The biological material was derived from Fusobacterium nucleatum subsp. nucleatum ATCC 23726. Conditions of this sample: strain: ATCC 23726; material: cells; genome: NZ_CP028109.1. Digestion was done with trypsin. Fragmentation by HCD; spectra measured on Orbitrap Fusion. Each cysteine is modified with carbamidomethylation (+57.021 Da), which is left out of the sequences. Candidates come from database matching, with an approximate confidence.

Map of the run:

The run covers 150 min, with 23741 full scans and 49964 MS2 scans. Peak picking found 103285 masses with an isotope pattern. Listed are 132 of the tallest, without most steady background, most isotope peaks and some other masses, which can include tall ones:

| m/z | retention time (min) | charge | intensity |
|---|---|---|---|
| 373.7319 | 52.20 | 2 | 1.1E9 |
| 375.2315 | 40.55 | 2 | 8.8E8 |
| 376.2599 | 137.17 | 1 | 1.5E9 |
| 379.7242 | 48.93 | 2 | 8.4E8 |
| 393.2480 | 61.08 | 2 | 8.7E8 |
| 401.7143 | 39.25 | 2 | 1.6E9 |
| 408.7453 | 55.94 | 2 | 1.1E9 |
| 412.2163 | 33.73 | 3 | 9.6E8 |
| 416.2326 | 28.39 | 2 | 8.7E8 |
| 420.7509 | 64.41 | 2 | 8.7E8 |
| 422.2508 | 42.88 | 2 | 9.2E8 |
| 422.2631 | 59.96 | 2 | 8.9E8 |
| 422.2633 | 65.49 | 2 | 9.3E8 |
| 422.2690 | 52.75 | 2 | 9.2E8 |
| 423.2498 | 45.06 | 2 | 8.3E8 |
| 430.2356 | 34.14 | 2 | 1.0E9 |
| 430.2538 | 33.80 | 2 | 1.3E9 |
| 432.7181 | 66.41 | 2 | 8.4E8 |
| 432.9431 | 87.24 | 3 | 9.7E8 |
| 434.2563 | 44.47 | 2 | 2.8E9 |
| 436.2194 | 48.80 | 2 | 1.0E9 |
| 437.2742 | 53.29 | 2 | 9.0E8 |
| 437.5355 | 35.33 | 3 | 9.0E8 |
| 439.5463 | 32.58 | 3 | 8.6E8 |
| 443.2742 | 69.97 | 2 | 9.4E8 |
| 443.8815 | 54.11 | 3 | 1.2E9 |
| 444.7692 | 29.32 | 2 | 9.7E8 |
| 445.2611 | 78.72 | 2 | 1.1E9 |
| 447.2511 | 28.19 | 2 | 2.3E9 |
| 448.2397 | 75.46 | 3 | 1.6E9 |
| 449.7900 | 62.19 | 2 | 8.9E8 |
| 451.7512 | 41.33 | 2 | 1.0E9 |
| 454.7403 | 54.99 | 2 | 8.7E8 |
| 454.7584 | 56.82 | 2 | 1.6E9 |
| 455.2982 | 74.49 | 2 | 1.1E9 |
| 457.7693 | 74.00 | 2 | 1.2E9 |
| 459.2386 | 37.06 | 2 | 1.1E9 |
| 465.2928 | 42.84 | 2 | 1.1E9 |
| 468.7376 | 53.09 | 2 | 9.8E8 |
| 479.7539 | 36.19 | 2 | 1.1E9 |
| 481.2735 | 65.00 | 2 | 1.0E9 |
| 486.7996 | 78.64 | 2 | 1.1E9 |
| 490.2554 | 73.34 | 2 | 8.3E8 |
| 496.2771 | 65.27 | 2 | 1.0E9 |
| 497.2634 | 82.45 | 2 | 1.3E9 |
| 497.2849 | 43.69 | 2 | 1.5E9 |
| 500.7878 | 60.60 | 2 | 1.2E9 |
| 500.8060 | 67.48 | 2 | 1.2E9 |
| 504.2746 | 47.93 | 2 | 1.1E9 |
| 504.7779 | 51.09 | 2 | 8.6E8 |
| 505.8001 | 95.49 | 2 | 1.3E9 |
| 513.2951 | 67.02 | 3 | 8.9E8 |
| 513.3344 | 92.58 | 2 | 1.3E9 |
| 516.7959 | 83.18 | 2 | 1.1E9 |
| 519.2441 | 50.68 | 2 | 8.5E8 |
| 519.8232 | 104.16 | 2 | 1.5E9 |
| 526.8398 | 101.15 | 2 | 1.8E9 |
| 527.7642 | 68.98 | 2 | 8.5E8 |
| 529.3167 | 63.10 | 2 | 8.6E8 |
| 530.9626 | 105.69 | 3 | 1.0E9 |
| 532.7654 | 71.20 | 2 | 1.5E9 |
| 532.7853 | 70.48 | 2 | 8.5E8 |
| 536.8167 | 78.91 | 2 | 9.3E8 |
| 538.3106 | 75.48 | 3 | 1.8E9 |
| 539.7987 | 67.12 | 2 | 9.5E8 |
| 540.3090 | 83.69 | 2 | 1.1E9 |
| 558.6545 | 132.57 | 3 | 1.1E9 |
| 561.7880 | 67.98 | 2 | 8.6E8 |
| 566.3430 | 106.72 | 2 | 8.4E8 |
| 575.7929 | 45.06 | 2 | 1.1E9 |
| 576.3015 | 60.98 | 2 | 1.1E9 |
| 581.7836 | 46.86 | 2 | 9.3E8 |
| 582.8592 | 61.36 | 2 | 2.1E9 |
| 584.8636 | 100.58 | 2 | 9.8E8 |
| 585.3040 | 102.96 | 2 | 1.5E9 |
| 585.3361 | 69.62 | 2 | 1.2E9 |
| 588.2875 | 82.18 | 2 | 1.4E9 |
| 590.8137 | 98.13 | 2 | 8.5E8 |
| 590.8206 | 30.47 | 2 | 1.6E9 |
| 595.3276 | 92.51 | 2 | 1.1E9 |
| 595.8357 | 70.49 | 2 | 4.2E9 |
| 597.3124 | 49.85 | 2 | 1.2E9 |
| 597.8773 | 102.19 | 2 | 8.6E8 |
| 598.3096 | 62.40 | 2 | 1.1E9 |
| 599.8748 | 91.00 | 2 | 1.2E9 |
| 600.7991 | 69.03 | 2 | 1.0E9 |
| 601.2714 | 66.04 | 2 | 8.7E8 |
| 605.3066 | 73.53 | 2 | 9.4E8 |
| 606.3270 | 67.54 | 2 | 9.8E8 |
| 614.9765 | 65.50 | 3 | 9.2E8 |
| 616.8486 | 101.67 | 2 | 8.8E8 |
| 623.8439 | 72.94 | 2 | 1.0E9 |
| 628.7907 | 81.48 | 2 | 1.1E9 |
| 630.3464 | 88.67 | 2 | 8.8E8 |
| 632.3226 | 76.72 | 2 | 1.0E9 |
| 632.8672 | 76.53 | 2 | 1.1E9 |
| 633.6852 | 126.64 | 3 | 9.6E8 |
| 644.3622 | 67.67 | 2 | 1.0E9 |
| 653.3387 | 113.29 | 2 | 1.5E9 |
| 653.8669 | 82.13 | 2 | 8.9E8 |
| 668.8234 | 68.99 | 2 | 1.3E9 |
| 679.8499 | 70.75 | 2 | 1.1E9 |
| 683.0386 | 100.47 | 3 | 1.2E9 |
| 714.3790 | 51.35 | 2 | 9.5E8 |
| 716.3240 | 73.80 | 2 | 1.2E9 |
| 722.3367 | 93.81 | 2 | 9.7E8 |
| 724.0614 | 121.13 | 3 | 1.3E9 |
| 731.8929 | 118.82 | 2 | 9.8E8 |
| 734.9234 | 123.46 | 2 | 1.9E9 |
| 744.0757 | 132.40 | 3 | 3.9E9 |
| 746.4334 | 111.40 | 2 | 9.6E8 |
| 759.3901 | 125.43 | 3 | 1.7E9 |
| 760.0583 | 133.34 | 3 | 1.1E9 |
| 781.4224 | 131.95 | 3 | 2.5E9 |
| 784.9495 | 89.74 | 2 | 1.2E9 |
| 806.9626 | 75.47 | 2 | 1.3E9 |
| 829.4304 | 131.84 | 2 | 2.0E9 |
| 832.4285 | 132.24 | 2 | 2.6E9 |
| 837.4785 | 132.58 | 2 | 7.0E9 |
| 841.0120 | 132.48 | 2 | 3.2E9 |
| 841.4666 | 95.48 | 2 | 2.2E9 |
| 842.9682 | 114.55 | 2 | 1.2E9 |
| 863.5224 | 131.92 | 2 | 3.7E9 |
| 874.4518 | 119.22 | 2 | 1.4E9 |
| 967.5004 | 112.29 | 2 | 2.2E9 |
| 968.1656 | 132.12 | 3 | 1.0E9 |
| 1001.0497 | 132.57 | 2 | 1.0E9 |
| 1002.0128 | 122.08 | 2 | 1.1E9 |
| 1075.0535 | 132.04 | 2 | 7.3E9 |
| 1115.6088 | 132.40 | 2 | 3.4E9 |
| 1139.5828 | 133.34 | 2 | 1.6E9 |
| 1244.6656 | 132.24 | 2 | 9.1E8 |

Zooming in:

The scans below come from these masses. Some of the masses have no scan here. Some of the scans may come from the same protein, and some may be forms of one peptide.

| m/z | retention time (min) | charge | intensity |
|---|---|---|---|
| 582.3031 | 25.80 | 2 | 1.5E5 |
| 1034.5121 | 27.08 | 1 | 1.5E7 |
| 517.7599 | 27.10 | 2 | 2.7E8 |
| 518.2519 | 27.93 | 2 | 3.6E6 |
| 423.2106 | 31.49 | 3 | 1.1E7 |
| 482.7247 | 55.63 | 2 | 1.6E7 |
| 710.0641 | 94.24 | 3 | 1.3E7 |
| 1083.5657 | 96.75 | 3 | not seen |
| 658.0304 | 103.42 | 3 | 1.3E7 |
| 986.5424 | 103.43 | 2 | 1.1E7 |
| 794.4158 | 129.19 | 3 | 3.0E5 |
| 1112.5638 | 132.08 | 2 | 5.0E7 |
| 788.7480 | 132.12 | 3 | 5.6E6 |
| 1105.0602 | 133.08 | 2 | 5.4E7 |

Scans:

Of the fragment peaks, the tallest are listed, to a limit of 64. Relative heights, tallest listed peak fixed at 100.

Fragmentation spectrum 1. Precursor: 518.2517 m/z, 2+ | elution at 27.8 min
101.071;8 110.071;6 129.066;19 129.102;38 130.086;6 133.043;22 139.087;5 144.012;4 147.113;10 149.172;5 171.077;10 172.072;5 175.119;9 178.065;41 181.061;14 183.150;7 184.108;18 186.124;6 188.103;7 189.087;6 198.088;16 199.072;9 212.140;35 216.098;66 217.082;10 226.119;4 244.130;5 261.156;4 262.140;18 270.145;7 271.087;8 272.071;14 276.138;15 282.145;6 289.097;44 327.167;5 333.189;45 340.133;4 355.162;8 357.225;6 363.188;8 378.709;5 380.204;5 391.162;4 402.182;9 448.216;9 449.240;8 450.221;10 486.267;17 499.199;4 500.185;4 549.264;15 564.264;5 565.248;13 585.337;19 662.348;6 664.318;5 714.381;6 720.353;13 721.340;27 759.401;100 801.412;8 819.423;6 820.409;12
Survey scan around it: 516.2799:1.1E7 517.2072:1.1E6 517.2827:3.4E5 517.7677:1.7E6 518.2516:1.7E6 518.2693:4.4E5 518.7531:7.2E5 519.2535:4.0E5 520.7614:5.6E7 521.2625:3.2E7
Leading candidate: TNVGVDSTN(deam)K (prob. 0.95)
Matched peaks:
129.102 → y1-H2O
130.086 → y1-NH3
147.113 → y1
188.103 → a2
198.088 → b2-H2O
199.072 → b2-NH3
216.098 → b2
244.130 → y2-H2O
262.140 → y2
355.162 → b4-NH3
363.188 → y3
450.221 → y4
565.248 → y5
664.318 → y6
721.340 → y7
820.409 → y8

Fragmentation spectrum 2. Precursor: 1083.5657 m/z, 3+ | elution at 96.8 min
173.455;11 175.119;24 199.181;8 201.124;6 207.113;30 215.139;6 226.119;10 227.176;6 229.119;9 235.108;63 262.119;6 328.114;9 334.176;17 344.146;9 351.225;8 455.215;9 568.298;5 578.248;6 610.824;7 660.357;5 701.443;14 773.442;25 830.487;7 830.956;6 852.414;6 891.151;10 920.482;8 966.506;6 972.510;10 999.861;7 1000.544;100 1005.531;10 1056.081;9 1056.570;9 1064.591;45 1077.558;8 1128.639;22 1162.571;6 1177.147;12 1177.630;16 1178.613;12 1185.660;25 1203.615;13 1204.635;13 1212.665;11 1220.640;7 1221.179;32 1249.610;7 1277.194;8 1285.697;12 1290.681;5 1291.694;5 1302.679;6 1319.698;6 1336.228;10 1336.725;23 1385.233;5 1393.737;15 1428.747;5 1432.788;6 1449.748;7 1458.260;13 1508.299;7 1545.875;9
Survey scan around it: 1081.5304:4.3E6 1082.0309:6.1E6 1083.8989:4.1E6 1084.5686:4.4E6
Leading candidate: YAVEDTEANKKPLEDIIVFNEEGVTIRR (prob. 0.99)
Matched peaks:
175.119 → y1
199.181 → int. II-CO
201.124 → int. VT
207.113 → a2
215.139 → int. TI
227.176 → int. II
229.119 → int. VE
235.108 → b2
262.119 → int. FN
334.176 → b3
344.146 → int. VED
351.225 → y6^2
455.215 → int. PLED
568.298 → int. PLEDI
578.248 → b5
610.824 → y10^2
660.357 → y11^2
701.443 → y6
773.442 → y13^2
830.487 → y7
830.956 → y14^2
852.414 → b15^2
972.510 → y25^3
1000.544 → y17^2
1005.531 → y26^3
1056.081 → y18-NH3^2
1064.591 → y18^2
1077.558 → precursor-H2O^3
1128.639 → y19^2
1177.147 → y20-NH3^2
1185.660 → y20^2
1203.615 → y10-NH3
1212.665 → y21-NH3^2
1220.640 → y10
1221.179 → y21^2
1249.610 → b11
1277.194 → y22-NH3^2
1285.697 → y22^2
1302.679 → y11-NH3
1319.698 → y11
1336.228 → y23^2
1336.725 → y23^2 iso1
1385.233 → y24-NH3^2
1393.737 → y24^2
1432.788 → y12
1449.748 → y25-NH3^2
1458.260 → y25^2
1545.875 → y13

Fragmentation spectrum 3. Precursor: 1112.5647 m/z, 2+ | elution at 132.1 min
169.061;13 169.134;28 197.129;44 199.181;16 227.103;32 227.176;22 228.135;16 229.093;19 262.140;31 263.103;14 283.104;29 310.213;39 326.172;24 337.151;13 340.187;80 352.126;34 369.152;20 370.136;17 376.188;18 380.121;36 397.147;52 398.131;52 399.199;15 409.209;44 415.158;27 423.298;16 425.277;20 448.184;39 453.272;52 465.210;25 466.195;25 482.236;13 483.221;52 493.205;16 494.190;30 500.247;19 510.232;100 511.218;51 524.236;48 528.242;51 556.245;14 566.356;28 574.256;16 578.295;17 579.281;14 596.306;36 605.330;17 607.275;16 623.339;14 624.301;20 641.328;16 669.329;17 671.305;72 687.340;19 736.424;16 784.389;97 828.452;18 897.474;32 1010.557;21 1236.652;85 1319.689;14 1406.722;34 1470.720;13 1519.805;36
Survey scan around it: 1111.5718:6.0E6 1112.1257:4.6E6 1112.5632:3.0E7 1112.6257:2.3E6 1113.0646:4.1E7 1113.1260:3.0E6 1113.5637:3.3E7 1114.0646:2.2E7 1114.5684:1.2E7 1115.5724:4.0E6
Leading candidate: EGNNLILSM(ox)PELILFDFDK (prob. 0.99)
Matched peaks:
169.061 → b2-H2O
199.181 → int. LI-CO
227.103 → int. PE
227.176 → int. LI
228.135 → int. NL
229.093 → int. NN
262.140 → y2
263.103 → int. FD
283.104 → b3-H2O
340.187 → int. PEL
376.188 → int. LFD
397.147 → b4-H2O
398.131 → b4-NH3
399.199 → int. GNNL
409.209 → y3
415.158 → b4
453.272 → int. PELI
500.247 → a5
510.232 → b5-H2O
511.218 → b5-NH3
524.236 → y4
528.242 → b5
566.356 → int. PELIL
624.301 → b6-NH3
641.328 → b6
671.305 → y5
784.389 → y6
897.474 → y7
1010.557 → y8
1236.652 → y10
1319.689 → y11-CH4SO
1406.722 → y12-CH4SO
1470.720 → y12
1519.805 → y13-CH4SO

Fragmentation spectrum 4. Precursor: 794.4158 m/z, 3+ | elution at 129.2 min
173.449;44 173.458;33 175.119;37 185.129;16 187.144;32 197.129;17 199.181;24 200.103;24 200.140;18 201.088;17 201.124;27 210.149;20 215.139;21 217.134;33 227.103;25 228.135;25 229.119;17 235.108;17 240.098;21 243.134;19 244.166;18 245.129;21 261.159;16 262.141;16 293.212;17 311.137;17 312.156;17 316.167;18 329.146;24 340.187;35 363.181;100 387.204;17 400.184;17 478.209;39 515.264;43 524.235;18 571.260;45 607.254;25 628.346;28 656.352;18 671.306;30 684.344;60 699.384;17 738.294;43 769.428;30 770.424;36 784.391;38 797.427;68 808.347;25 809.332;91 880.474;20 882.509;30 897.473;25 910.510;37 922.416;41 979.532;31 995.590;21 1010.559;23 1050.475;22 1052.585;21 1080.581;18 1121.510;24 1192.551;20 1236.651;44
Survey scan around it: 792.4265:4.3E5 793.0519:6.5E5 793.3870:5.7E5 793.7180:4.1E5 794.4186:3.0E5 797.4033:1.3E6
Leading candidate: REGNNLILSM(ox)PELILFDFDK as its M+1 isotope (prob. 0.99)
Matched peaks:
262.141 → y2
340.187 → int. PEL
524.235 → y4
571.260 → b5
656.352 → a6
671.306 → y5
684.344 → b6
769.428 → a7
784.391 → y6
797.427 → b7
897.473 → y7
910.510 → b8
979.532 → b9-H2O
1010.559 → y8
1080.581 → b10-CH4SO
1236.651 → y10

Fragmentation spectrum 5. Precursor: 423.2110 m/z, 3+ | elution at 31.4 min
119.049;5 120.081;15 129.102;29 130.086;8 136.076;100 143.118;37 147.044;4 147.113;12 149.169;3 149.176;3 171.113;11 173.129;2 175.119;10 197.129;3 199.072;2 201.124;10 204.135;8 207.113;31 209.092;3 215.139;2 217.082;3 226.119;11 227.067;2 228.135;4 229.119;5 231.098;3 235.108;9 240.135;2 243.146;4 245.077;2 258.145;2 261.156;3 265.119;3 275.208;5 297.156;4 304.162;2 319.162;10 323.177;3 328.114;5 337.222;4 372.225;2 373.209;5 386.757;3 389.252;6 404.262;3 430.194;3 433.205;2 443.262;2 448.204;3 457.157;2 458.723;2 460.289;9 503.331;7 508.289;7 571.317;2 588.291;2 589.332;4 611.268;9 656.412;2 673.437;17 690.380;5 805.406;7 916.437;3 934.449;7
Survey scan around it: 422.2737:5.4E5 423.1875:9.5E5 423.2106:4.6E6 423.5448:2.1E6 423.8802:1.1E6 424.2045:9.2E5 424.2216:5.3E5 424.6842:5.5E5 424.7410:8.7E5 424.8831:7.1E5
Leading candidate: YAVEDTEANKK (prob. 0.99)
Matched peaks:
129.102 → y1-H2O
130.086 → y1-NH3
136.076 → imm. Y
143.118 → int. AV-CO
147.113 → y1
171.113 → int. AV
199.072 → int. DT-H2O
201.124 → int. VE-CO
207.113 → a2
217.082 → int. DT
227.067 → int. ED-H2O
229.119 → int. VE
231.098 → int. TE
235.108 → b2
243.146 → int. NK
245.077 → int. ED
275.208 → y2
372.225 → y3-NH3
389.252 → y3
443.262 → y4-NH3
458.723 → y8-H2O^2
460.289 → y4
571.317 → y5-H2O
589.332 → y5
690.380 → y6
805.406 → y7
916.437 → y8-H2O
934.449 → y8

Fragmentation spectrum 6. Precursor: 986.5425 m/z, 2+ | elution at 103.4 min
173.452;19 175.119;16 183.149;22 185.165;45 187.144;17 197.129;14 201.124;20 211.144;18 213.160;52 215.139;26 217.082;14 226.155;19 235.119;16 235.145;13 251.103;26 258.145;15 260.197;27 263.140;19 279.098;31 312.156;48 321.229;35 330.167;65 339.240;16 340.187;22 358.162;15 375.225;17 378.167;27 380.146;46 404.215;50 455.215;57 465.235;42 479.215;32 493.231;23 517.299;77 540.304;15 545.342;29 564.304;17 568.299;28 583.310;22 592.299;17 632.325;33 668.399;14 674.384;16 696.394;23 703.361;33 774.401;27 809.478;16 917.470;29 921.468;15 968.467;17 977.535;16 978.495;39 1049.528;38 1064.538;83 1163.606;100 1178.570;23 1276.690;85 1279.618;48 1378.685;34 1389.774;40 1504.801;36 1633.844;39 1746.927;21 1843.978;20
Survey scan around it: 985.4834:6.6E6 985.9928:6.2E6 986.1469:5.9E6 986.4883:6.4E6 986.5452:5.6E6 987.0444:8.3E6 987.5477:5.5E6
Leading candidate: KPLEDIIVFNEEGVTIR (prob. 0.99)
Matched peaks:
175.119 → y1
226.155 → b2
258.145 → int. GVT
321.229 → b3-H2O
339.240 → b3
340.187 → int. PLE
358.162 → int. LED
455.215 → int. PLED
545.342 → y5
568.299 → int. PLEDI
583.310 → b5
668.399 → a6
674.384 → y6
696.394 → b6
809.478 → b7
917.470 → y8
977.535 → precursor-H2O^2
1064.538 → y9
1163.606 → y10
1276.690 → y11
1389.774 → y12
1504.801 → y13
1633.844 → y14
1746.927 → y15
1843.978 → y16

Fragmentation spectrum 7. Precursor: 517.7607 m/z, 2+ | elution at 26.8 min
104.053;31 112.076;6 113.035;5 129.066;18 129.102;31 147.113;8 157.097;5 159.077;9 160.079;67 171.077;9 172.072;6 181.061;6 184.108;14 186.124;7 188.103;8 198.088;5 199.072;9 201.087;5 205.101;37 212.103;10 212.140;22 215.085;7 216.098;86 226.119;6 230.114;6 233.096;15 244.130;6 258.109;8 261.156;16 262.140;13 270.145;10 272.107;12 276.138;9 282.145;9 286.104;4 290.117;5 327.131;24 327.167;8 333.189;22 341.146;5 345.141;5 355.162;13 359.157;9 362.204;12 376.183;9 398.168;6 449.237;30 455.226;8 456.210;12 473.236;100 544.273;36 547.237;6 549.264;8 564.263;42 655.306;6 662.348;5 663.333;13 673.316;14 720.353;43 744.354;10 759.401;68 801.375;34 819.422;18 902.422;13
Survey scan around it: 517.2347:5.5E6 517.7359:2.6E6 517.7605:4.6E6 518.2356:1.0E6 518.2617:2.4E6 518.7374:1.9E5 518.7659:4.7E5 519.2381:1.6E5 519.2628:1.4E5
Against scan 1, the neutral mass is about 0.98 Da lighter. Recurring here: scan 1's b2 and y1. Moved by the same mass: scan 1's y2 to 261.156, y3 to 362.204, y4 to 449.237, y5 to 564.263, y6 to 663.333.
Leading candidate: TNVGVDSTNK (prob. 0.99)
Matched peaks:
129.102 → y1-H2O
147.113 → y1
188.103 → a2
198.088 → b2-H2O
199.072 → b2-NH3
216.098 → b2
244.130 → y2-NH3
261.156 → y2
355.162 → b4-NH3
359.157 → int. GVDS
362.204 → y3
449.237 → y4
547.237 → y5-NH3
564.263 → y5
655.306 → b7-H2O
663.333 → y6
673.316 → b7
720.353 → y7
819.422 → y8
Probable co-eluting peptide: MTGAEAPNDK [z=2] - b2 233.096, y2 262.140, b3 290.117, y3 376.183, y4 473.236, y5 544.273, y7 744.354, y8 801.375, y9 902.422

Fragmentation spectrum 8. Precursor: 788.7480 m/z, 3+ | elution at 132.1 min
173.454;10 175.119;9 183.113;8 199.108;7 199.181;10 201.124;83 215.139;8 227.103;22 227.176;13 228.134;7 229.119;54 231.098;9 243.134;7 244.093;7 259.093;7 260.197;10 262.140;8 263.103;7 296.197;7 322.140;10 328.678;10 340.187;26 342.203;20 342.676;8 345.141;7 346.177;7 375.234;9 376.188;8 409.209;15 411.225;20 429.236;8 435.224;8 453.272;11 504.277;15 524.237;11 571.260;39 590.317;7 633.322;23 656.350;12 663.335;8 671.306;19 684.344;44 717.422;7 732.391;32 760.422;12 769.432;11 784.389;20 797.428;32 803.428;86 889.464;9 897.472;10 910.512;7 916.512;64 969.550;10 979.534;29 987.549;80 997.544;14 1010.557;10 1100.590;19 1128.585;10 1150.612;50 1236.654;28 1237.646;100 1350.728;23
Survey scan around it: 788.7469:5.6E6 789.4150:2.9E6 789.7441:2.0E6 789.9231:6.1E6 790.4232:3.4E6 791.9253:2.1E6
Compared with scan 3, the neutral mass is about 140.11 Da heavier. The peaks in common include scan 3's y2, y3, y4, y5, y6, y7, y8 and y10.
Leading candidate: REGNNLILSMPELILFDFDK (prob. 0.99)
Matched peaks:
262.140 → y2
340.187 → int. PEL
342.676 → b6^2
376.188 → int. LFD
409.209 → y3
453.272 → int. PELI
524.237 → y4
571.260 → b5
656.350 → a6
671.306 → y5
684.344 → b6
769.432 → a7
784.389 → y6
797.428 → b7
897.472 → y7
910.512 → b8
969.550 → a9
979.534 → b9-H2O
997.544 → b9
1010.557 → y8
1100.590 → a10
1128.585 → b10
1236.654 → y10

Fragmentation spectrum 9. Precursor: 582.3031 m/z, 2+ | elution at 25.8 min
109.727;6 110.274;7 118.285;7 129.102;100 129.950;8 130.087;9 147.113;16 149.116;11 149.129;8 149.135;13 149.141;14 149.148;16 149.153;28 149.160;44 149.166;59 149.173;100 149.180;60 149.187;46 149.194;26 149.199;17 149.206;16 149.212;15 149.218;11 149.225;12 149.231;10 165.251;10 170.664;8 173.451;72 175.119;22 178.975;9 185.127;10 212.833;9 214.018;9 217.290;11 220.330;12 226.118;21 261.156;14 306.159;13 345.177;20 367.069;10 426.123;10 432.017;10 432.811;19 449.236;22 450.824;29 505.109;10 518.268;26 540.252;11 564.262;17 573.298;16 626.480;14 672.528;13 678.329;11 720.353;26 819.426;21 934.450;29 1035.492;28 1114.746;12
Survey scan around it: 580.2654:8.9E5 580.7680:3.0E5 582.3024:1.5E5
Against scan 7, the neutral mass is about 129.08 Da heavier. The peaks in common include scan 7's y1, y2, y4, y5, y7 and y8. Shifted by that mass: that scan's b2 to 345.177 (b3 here).
Leading candidate: KTN(deam)VGVDSTNK (prob. 0.99)
Matched peaks:
129.102 → y1-H2O
130.087 → y1-NH3
147.113 → y1
261.156 → y2
345.177 → b3
449.236 → y4
564.262 → y5
573.298 → precursor-H2O^2
720.353 → y7
819.426 → y8
934.450 → y9
1035.492 → y10

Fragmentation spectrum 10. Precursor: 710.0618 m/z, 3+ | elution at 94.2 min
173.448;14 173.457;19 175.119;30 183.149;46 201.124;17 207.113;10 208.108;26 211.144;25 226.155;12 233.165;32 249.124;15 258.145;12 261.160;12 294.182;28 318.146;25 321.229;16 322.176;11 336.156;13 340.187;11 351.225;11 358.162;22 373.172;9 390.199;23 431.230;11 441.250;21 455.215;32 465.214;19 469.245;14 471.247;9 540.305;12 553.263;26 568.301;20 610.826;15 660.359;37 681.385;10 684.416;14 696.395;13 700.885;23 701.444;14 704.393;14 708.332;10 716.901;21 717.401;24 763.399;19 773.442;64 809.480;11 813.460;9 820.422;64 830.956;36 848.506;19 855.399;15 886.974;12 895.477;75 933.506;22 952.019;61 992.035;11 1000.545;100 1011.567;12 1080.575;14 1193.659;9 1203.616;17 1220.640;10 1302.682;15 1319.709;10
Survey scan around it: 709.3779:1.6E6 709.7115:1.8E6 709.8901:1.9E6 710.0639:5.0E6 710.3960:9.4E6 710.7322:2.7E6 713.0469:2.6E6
Relative to scan 6, the neutral mass is about 156.09 Da heavier. The peaks in common include that scan's b2, b6, b7 and y1. Moved by the same mass: scan 6's y5 to 701.444 (y6 here), y9 to 1220.640 (y10 here), y10 to 1319.709 (y11 here).
Leading candidate: KPLEDIIVFNEEGVTIRR (prob. 0.99)
Matched peaks:
175.119 → y1
183.149 → int. PL-CO
201.124 → int. VT
211.144 → int. PL
226.155 → b2
258.145 → int. GVT
321.229 → b3-H2O
340.187 → b6-NH3^2
351.225 → y6^2
358.162 → int. LED
455.215 → int. PLED
471.247 → int. LEDI
568.301 → int. PLEDI
610.826 → y10^2
660.359 → y11^2
681.385 → int. PLEDII
684.416 → y6-NH3
696.395 → b6
701.444 → y6
704.393 → precursor-NH3^3
716.901 → y12^2
717.401 → y12^2 iso1
773.442 → y13^2
809.480 → b7
813.460 → y7-NH3
830.956 → y14^2
895.477 → y15^2
952.019 → y16^2
992.035 → y17-NH3^2
1000.545 → y17^2
1203.616 → y10-NH3
1220.640 → y10
1302.682 → y11-NH3
1319.709 → y11
Probable co-eluting peptide: QPIFIGPLYNEK [z=2] - y3 390.199, y4 553.263, y6 763.399, y7 820.422, y8 933.506, y9 1080.575, y10 1193.659

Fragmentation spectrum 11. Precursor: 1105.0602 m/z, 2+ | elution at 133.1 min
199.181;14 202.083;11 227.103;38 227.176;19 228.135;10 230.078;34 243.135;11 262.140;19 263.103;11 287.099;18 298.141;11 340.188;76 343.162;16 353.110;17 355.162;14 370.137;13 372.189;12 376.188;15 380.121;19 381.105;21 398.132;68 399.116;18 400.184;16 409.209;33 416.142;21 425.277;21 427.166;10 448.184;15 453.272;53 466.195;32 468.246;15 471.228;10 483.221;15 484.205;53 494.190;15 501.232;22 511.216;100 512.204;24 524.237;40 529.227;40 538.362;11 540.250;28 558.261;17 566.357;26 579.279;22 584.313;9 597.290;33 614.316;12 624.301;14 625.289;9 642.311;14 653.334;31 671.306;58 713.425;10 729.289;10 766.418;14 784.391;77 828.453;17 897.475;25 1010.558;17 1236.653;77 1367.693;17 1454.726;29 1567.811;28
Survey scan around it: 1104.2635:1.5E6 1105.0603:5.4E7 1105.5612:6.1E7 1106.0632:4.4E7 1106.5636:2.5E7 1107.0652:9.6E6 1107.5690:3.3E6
Against scan 3, this peptide measures about 15.01 Da lighter. Recurring here: that scan's y2, y3, y4, y5, y6, y7, y8 and y10.
Leading candidate: EGN(deam)NLILSMPELILFDFDK (prob. 0.70) / EGNN(deam)LILSMPELILFDFDK (prob. 0.25)
Matched peaks for the leading candidate:
199.181 → int. LI-CO
202.083 → int. N(deam)N-CO
227.103 → int. PE
227.176 → int. LI
228.135 → int. NL
230.078 → int. N(deam)N
243.135 → int. EL
262.140 → y2
263.103 → int. FD
287.099 → int. GN(deam)N
340.188 → int. PEL
343.162 → int. N(deam)NL
376.188 → int. LFD
398.132 → b4-H2O
399.116 → b4-NH3
400.184 → int. GN(deam)NL
409.209 → y3
416.142 → b4
453.272 → int. PELI
471.228 → int. MPEL
501.232 → a5
511.216 → b5-H2O
512.204 → b5-NH3
524.237 → y4
529.227 → b5
566.357 → int. PELIL
614.316 → a6
624.301 → b6-H2O
625.289 → b6-NH3
642.311 → b6
671.306 → y5
713.425 → int. PELILF
784.391 → y6
897.475 → y7
1010.558 → y8
1236.653 → y10
1367.693 → y11
1454.726 → y12
1567.811 → y13

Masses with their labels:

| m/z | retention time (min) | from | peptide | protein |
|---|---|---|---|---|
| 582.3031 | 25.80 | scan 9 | KTN(deam)VGVDSTNK | ompF |
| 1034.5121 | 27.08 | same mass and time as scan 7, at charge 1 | TNVGVDSTNK | ompF |
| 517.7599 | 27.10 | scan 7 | TNVGVDSTNK | ompF |
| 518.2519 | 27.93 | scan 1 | TNVGVDSTN(deam)K | ompF |
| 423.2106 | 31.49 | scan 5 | YAVEDTEANKK | ompF |
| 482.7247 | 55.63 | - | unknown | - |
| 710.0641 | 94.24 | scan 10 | KPLEDIIVFNEEGVTIRR | ompF |
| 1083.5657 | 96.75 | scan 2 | YAVEDTEANKKPLEDIIVFNEEGVTIRR | ompF |
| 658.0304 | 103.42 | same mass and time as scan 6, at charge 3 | KPLEDIIVFNEEGVTIR | ompF |
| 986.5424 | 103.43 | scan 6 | KPLEDIIVFNEEGVTIR | ompF |
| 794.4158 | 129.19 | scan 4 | REGNNLILSM(ox)PELILFDFDK as its M+1 isotope | ompF |
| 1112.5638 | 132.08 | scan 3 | EGNNLILSM(ox)PELILFDFDK | ompF |
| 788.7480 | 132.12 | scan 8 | REGNNLILSMPELILFDFDK | ompF |
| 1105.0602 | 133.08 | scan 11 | EGN(deam)NLILSMPELILFDFDK (site uncertain) | ompF |

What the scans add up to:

- Scans 1, 2, 3, 4, 5, 6, 7, 8, 9, 10 and 11: 8 peptides of OmpA family protein (ompF, D5RC11). These scans cover residues 26-83 of its 182 residues.